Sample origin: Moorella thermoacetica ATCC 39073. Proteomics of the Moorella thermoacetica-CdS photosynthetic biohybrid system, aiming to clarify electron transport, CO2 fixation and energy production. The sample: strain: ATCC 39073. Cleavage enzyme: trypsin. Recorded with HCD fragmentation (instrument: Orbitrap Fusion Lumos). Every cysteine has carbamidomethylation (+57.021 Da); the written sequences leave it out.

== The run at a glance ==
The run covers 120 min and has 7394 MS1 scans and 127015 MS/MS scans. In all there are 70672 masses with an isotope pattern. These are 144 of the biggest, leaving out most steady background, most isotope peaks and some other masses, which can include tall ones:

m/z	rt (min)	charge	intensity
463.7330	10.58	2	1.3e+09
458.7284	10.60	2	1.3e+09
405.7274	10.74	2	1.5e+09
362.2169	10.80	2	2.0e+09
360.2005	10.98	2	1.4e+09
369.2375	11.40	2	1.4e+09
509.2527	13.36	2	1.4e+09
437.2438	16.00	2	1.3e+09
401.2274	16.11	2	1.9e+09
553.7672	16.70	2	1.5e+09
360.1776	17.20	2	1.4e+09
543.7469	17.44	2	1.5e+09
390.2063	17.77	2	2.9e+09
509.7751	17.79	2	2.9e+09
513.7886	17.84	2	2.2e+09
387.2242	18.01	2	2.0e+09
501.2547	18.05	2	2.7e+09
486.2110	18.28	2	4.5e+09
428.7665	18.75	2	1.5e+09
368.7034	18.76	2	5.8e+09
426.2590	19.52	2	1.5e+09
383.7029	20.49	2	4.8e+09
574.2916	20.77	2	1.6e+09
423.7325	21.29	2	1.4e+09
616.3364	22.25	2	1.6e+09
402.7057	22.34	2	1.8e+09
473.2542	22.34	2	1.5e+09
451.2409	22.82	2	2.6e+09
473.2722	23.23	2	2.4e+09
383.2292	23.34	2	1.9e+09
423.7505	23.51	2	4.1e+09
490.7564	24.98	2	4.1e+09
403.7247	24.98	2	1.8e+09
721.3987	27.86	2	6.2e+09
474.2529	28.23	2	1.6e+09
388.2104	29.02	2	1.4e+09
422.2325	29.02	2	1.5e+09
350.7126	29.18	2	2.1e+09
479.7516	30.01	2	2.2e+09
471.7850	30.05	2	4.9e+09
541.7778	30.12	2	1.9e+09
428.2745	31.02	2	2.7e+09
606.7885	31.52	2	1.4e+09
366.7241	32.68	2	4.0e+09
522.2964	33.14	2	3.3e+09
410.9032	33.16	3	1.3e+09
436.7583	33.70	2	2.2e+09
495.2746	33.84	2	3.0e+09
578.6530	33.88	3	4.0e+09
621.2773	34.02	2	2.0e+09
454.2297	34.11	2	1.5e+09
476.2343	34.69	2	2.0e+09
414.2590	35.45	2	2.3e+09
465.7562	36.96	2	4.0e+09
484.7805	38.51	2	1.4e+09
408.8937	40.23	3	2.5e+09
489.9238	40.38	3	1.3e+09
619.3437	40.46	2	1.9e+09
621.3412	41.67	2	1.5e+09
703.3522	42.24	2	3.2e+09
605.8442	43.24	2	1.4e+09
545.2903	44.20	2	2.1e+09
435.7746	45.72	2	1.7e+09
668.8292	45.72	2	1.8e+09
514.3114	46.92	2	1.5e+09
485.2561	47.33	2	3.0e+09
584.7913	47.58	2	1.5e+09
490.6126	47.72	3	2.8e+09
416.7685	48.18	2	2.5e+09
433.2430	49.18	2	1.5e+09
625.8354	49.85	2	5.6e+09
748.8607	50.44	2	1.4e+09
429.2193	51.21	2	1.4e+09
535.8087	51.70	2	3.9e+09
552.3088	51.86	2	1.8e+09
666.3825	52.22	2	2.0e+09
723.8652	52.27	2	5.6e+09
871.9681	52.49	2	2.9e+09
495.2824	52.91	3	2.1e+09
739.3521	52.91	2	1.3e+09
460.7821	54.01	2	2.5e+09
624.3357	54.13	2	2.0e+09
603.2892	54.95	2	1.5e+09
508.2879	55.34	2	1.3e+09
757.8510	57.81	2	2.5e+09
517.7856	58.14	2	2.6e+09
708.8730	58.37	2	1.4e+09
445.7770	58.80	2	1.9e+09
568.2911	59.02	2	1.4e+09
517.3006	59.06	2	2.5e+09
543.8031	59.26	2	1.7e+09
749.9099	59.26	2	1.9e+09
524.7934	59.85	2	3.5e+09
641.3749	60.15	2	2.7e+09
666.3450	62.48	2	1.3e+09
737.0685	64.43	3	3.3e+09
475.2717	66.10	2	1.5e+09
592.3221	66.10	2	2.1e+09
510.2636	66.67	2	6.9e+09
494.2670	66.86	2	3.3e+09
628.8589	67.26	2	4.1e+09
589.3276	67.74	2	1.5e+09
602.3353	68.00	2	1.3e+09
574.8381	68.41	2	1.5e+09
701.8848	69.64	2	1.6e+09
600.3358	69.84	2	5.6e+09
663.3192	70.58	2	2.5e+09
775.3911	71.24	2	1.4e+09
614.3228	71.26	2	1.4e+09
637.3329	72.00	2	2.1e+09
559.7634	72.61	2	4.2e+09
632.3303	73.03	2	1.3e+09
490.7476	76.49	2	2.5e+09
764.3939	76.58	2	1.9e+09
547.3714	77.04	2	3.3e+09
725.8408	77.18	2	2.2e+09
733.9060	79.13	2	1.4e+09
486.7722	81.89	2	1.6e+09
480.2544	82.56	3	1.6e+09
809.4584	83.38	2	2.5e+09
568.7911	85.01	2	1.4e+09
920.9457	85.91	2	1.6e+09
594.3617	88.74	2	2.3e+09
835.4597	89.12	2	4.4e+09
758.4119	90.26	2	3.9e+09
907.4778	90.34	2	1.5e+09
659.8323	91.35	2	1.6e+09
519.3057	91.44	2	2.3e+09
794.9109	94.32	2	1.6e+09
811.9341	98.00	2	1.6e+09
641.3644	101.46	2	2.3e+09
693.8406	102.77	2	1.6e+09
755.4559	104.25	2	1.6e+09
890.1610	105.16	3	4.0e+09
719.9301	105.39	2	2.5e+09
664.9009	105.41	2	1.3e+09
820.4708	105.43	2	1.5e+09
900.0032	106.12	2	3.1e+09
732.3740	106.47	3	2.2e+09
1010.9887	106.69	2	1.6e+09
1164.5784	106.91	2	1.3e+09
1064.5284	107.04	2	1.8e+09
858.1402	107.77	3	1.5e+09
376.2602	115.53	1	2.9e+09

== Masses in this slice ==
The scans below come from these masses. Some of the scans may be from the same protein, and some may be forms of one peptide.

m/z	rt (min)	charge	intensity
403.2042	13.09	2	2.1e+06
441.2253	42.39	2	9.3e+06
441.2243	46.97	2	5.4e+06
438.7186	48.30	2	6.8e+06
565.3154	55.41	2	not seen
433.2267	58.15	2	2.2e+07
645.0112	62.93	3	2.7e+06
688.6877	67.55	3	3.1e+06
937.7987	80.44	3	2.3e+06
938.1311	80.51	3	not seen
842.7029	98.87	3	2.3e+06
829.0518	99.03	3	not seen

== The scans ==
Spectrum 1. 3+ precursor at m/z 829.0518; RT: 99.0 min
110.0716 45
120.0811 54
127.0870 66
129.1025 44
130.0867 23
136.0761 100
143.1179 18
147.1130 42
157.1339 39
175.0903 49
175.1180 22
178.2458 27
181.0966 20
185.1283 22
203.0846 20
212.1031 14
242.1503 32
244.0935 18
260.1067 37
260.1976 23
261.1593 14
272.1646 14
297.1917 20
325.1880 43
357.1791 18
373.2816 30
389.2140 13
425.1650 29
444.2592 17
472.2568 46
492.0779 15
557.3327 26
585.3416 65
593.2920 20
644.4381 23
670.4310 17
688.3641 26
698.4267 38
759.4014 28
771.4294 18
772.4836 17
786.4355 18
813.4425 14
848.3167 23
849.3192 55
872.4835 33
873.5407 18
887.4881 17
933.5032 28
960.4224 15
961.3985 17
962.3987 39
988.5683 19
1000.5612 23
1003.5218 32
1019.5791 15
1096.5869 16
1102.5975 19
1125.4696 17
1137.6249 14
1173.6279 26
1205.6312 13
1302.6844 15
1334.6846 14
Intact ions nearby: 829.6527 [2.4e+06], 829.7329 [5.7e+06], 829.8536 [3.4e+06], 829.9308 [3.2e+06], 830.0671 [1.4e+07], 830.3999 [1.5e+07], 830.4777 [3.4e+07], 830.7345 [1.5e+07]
Candidates, best first: unidentified

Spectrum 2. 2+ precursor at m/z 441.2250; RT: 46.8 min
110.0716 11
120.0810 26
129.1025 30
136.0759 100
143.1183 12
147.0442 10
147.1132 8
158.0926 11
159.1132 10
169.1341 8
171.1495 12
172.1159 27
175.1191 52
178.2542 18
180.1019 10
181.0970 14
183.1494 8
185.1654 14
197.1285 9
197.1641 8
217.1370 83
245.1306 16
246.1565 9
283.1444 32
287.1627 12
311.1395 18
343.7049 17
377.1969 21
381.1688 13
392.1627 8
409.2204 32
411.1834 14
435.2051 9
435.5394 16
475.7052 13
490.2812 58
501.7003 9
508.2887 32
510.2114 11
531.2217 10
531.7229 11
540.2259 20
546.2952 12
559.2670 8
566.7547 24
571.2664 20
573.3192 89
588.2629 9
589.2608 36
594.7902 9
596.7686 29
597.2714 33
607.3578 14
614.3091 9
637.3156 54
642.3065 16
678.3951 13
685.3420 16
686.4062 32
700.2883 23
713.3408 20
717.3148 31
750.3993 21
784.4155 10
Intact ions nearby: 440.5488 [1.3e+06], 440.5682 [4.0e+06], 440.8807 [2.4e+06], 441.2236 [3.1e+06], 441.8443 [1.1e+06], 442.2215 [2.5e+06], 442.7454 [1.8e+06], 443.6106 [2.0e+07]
Candidates, best first:
1. MLM[Oxidation]LMAR, very high, 99%
From: Aspartate--tRNA(Asp/Asn) ligase (aspS, Q2RHW1)
Annotated peaks:
y1-NH3	158.0926
y1	175.1191
a2	217.1370
b2	245.1306
y2	246.1565
y3	377.1969
b3	392.1627
y4	490.2812
y5-CH4SO	573.3192
y5	637.3156
y6-CH4SO	686.4062
y6	750.3993
Likely interfering peptide: RGPEMAAVVFSR/3 at m/z 440.57, with y3 409.2204, y4 508.2887, b5 571.2664, y5 607.3578, b6 642.3065, y6 678.3951, b7 713.3408

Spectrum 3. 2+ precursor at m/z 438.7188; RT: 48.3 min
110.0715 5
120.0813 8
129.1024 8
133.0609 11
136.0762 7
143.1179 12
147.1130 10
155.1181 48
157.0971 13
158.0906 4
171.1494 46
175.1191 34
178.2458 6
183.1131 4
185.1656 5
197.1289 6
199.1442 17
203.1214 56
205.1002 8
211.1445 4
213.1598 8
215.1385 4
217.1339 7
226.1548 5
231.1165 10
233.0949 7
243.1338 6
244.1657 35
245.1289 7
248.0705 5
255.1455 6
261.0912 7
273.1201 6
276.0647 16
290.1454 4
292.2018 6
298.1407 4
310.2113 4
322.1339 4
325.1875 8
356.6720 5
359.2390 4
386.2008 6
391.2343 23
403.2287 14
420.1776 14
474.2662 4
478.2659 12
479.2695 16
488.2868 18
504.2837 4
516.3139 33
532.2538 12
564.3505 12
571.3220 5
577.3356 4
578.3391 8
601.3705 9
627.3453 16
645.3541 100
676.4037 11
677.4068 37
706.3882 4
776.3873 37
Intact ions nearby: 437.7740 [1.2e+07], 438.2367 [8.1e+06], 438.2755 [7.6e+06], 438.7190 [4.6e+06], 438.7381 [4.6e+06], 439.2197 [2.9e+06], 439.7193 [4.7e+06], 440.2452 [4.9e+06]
Candidates, best first:
1. DCIPFPK, high, 90%
From: Aspartate--tRNA(Asp/Asn) ligase (aspS, Q2RHW1)
Annotated peaks:
imm. F	120.0813
y1-H2O	129.1024
y1	147.1130
y2-H2O	226.1548
y2	244.1657
a2	248.0705
b2	276.0647
y3	391.2343
y4	488.2868
y5	601.3705

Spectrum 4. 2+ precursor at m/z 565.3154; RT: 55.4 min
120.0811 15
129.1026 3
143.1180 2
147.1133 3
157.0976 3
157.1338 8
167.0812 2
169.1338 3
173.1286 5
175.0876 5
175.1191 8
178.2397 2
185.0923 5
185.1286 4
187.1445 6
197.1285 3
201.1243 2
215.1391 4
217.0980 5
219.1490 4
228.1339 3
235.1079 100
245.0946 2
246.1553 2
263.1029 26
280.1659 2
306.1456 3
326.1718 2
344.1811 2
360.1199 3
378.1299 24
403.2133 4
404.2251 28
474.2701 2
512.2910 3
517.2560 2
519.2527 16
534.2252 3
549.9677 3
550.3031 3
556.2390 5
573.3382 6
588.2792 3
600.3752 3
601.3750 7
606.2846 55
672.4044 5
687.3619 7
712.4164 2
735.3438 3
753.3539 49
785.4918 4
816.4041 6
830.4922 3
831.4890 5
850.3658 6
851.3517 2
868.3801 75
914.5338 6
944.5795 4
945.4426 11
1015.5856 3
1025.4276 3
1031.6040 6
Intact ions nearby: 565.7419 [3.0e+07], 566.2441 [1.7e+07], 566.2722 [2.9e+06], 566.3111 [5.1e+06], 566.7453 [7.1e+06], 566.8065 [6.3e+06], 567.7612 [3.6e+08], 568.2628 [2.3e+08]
Candidates, best first: unassigned
Several fragments fit a peptide of similar m/z: ITELVVEVAR/2 at m/z 564.83, with y1 175.1191, b2 215.1391, y2 246.1553, b3 344.1811, y4 474.2701, y5 573.3382, y6 672.4044, y7 785.4918, y8 914.5338

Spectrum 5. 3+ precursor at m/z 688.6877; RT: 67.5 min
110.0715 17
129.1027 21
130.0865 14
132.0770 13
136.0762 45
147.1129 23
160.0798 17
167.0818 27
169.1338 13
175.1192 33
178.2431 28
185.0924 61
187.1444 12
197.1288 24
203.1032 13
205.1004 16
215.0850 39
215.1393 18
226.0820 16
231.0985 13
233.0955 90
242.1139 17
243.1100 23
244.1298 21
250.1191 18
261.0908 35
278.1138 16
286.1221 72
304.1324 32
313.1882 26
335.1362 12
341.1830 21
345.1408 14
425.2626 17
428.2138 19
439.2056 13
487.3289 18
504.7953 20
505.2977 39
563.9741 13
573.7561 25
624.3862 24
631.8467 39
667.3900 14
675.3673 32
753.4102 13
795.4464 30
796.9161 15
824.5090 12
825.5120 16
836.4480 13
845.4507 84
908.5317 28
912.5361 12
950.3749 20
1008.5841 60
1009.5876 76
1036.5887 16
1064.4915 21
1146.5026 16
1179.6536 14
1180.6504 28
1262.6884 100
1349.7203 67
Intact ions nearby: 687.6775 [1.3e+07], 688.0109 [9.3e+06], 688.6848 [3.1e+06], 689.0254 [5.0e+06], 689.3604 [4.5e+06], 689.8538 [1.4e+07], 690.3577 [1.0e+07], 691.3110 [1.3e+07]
Candidates, best first:
1. MTAAPSGVSPEQLQELHLR, very high, 99%
From: Aspartate--tRNA(Asp/Asn) ligase (aspS, Q2RHW1)
Annotated peaks:
imm. H	110.0715
int(PS-H2O)	167.0818
y1	175.1192
int(PS)	185.0924
a2	205.1004
b2-H2O	215.0850
b2	233.0955
int(PSG)	242.1139
int(TAA)	244.1298
b3-H2O	286.1221
b3	304.1324
int(TAAP)	341.1830
y3	425.2626
int(PSGVS)	428.2138
y10²⁺	631.8467
y5	667.3900
y11²⁺	675.3673
y13²⁺	753.4102
y6	795.4464
y15-H2O²⁺	836.4480
y15²⁺	845.4507
y7	908.5317
y8	1036.5887
y10	1262.6884
y11	1349.7203

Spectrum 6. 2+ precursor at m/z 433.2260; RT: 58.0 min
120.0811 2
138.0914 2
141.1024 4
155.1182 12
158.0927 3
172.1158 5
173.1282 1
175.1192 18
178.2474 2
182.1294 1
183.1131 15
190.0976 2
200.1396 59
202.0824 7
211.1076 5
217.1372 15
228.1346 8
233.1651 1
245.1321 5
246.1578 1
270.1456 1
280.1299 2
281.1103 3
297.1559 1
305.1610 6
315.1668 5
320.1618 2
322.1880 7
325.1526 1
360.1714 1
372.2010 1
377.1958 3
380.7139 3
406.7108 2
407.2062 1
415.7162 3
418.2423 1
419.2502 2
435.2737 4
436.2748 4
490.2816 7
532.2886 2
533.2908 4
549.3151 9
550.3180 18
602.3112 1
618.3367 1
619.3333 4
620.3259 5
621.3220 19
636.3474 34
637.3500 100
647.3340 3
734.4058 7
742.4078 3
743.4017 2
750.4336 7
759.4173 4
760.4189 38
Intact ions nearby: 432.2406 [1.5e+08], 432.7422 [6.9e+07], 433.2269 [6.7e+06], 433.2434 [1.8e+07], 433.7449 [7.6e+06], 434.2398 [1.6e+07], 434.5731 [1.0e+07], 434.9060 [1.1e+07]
Against scan 2, this peptide measures about 16.00 Da lighter. The peaks in common include scan 2's b2, y1, y2, y3 and y4. Moved by the same mass: that scan's y5 to 621.3220, y6 to 734.4058.
Candidates, best first:
1. MLMLMAR, very high, 99%
From: Aspartate--tRNA(Asp/Asn) ligase (aspS, Q2RHW1)
Annotated peaks:
y1-NH3	158.0927
y1	175.1192
a2	217.1372
b2	245.1321
y2	246.1578
y3-NH3	360.1714
y3	377.1958
y4	490.2816
y5	621.3220
y6	734.4058
Likely interfering peptide: NLSNLFR/2 at m/z 432.24, with b2 228.1346, b3 315.1668, y2 322.1880, y3 435.2737, y4 549.3151, y5 636.3474

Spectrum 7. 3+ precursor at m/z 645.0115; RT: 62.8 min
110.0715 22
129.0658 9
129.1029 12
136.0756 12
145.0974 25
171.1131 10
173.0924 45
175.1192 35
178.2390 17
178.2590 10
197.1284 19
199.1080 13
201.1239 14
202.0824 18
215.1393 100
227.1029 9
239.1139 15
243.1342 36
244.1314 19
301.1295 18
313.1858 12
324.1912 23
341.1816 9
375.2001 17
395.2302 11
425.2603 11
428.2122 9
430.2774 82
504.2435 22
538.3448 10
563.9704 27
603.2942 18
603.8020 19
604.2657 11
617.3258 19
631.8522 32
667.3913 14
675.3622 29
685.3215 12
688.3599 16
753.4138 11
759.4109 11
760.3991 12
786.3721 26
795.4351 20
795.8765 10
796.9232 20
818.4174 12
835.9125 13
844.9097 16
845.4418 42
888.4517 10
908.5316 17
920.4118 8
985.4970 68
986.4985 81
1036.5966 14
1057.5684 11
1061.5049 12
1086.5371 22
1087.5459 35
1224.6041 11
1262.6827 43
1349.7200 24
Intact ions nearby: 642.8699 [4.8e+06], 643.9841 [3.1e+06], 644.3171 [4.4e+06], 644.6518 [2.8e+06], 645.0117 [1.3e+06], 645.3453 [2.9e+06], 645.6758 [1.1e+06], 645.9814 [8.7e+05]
Relative to scan 5, this peptide measures about 131.03 Da lighter. Shared peaks include scan 5's y7, y8, y10, y10²⁺, y11, y11²⁺, y13²⁺ and y15²⁺.
Candidates, best first:
1. TAAPSGVSPEQLQELHLR, very high, 99%
From: Aspartate--tRNA(Asp/Asn) ligase (aspS, Q2RHW1)
Annotated peaks:
imm. H	110.0715
a2	145.0974
b2	173.0924
y1	175.1192
b3	244.1314
a4	313.1858
b4	341.1816
y3	425.2603
b5	428.2122
y4	538.3448
y15³⁺	563.9704
y10²⁺	631.8522
y5	667.3913
y11²⁺	675.3622
y13²⁺	753.4138
y6	795.4351
y14²⁺	796.9232
y15²⁺	845.4418
y7	908.5316
y8	1036.5966
y10	1262.6827
y11	1349.7200

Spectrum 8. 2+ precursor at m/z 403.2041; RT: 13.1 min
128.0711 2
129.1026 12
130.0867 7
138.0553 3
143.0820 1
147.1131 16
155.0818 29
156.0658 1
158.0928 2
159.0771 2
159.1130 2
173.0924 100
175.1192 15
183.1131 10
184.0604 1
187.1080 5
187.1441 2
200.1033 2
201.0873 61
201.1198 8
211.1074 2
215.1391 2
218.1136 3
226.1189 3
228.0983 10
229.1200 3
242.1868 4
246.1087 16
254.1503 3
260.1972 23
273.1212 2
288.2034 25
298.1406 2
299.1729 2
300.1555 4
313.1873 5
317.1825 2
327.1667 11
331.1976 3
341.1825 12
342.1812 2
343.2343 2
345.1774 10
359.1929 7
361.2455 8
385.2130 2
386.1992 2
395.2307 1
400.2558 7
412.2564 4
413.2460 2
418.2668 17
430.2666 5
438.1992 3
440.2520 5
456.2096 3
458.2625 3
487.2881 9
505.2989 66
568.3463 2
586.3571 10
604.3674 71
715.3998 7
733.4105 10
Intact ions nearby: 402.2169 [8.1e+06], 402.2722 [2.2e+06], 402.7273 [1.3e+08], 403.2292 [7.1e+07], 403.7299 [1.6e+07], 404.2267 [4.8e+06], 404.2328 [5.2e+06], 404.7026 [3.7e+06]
Candidates, best first: unknown
Several fragments fit a peptide of similar m/z: AEVSGTLK/2 at m/z 402.73, with y1 147.1131, b2 201.0873, y2 260.1972, b3 300.1555, y3 361.2455, y4 418.2668, y5 505.2989, y6 604.3674, y7 733.4105

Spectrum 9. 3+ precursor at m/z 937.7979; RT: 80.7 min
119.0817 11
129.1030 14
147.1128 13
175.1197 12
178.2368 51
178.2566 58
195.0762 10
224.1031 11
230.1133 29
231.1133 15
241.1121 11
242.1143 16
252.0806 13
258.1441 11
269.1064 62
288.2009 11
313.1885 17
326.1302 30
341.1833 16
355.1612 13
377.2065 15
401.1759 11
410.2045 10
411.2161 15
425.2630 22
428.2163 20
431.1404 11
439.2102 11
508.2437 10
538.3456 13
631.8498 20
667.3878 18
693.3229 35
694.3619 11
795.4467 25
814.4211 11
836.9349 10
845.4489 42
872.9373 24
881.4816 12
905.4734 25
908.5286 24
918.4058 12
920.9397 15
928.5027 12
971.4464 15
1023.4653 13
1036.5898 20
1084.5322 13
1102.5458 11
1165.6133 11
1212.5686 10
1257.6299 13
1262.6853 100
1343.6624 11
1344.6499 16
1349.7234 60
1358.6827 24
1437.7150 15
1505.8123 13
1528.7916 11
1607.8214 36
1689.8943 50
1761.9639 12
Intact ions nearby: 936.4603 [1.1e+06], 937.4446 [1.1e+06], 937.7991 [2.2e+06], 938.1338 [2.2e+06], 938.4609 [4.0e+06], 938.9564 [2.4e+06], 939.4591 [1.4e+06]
Compared with scan 5, the neutral mass is about 747.33 Da heavier. Shared peaks include that scan's y5, y6, y7, y8, y10, y10²⁺, y11 and y15²⁺.
Candidates, best first:
1. TQSGTCLMTAAPSGVSPEQLQELHLR, very high, 99%
From: Aspartate--tRNA(Asp/Asn) ligase (aspS, Q2RHW1)
Annotated peaks:
y1	175.1197
int(PSG-H2O)	224.1031
b2	230.1133
int(PSG)	242.1143
y2	288.2009
int(TAAP)	341.1833
int(PEQ)	355.1612
y3	425.2630
int(PSGVS)	428.2163
y4	538.3456
y10²⁺	631.8498
y5	667.3878
y6	795.4467
y15-NH3²⁺	836.9349
y15²⁺	845.4489
y7	908.5286
y8	1036.5898
y10	1262.6853
y11	1349.7234
y13	1505.8123
y15	1689.8943
Likely interfering peptide: MHGLGNDFVLVNAMTEK/2 at m/z 938.46, with y1 147.1128, b2 269.1064, b3 326.1302, b4 439.2102, y4 508.2437, y6 693.3229, y8 905.4734, b9 971.4464

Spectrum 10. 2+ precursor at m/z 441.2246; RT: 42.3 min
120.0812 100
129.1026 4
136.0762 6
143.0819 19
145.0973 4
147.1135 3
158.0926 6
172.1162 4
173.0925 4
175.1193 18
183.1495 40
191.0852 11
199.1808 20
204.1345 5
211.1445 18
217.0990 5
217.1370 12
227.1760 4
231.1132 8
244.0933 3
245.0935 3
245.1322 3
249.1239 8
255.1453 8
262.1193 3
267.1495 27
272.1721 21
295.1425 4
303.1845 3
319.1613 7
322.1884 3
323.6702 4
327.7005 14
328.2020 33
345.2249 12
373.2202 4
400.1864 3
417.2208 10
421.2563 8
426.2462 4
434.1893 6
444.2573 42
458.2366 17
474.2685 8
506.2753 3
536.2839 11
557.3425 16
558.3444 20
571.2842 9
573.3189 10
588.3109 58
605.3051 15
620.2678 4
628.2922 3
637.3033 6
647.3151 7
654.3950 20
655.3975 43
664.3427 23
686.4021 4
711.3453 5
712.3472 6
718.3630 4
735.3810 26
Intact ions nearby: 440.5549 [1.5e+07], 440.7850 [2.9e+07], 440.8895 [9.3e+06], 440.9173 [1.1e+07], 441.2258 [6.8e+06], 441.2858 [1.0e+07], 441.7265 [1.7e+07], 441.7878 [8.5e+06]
Compared with scan 6, the neutral mass is about 16.00 Da heavier. Recurring here: that scan's b2 and y1. Shifted by that mass: that scan's y4 to 506.2753.
Candidates, best first:
1. MLMLM[Oxidation]AR, moderate, 80%
2. MLM[Oxidation]LMAR, very low, 10%
From: Aspartate--tRNA(Asp/Asn) ligase (aspS, Q2RHW1)
Annotated peaks, assuming the first:
y1-NH3	158.0926
y1	175.1193
a2	217.1370
b2	245.1322
y5²⁺	319.1613
y4	506.2753
y5-CH4SO	573.3189
y6-CH4SO	686.4021
Likely interfering peptide: LLPIATPR/2 at m/z 440.78, with b2 227.1760, y2 272.1721, y3 373.2202, y4 444.2573, y5 557.3425, y6 654.3950

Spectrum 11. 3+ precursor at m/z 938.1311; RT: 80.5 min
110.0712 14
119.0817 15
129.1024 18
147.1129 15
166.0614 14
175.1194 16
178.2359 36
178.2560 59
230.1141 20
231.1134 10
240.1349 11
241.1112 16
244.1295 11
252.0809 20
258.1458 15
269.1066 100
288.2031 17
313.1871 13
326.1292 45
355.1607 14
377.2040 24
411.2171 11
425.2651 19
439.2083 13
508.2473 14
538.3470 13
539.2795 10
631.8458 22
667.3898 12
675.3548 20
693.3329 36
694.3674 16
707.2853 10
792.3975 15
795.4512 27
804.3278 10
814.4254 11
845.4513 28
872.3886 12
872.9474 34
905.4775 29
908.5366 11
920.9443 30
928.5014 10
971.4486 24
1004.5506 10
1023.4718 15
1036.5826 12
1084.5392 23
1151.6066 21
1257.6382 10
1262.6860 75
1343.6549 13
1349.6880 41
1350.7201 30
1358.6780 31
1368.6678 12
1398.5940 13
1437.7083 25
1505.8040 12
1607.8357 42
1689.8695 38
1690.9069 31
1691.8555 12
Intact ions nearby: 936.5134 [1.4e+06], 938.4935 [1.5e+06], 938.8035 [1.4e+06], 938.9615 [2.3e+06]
Candidates, best first:
1. TQSGTCLMTAAPSGVSPEQLQELHLR isolated at M+1, very high, 99%
From: Aspartate--tRNA(Asp/Asn) ligase (aspS, Q2RHW1)
Annotated peaks:
imm. H	110.0712
y1	175.1194
b2	230.1141
int(AAP)	240.1349
int(TAA)	244.1295
y2	288.2031
int(PEQ)	355.1607
y3	425.2651
y4	538.3470
y10²⁺	631.8458
y5	667.3898
y11²⁺	675.3548
y6	795.4512
y15²⁺	845.4513
y7	908.5366
y8	1036.5826
y10	1262.6860
y13	1505.8040
y15	1689.8695

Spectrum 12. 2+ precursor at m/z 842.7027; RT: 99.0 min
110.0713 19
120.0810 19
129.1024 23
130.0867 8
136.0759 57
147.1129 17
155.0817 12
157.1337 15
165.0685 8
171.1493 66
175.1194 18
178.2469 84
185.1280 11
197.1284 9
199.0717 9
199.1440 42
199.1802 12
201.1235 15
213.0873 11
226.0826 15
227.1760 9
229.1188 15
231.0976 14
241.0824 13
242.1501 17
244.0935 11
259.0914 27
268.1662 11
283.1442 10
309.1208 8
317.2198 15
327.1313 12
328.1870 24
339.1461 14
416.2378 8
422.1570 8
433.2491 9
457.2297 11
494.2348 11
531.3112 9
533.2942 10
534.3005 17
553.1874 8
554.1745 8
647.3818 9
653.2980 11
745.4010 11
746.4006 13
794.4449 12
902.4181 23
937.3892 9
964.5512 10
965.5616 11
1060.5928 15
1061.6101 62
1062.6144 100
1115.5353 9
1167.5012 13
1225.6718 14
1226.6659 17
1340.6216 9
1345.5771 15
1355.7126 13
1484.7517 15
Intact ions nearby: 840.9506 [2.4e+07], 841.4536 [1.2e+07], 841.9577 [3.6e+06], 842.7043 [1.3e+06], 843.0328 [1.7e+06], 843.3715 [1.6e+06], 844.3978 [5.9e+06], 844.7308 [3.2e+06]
Candidates, best first: no peptide assigned

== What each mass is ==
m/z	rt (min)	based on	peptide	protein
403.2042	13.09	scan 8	unknown	-
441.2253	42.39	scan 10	MLMLM[Oxidation]AR (site uncertain)	aspS
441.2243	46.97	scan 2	MLM[Oxidation]LMAR	aspS
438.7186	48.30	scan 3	DCIPFPK	aspS
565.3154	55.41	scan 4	unknown	-
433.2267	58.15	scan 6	MLMLMAR	aspS
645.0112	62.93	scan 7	TAAPSGVSPEQLQELHLR	aspS
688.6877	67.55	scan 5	MTAAPSGVSPEQLQELHLR	aspS
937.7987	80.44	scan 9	TQSGTCLMTAAPSGVSPEQLQELHLR	aspS
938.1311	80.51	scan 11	TQSGTCLMTAAPSGVSPEQLQELHLR isolated at M+1	aspS
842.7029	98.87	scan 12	unknown	-
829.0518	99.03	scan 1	unknown	-

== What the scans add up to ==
- Scans 2, 3, 5, 6, 7, 9, 10 and 11: 5 peptides of Aspartate--tRNA(Asp/Asn) ligase (aspS, Q2RHW1). These scans cover residues 546-552 and 558-590 of its 600 residues.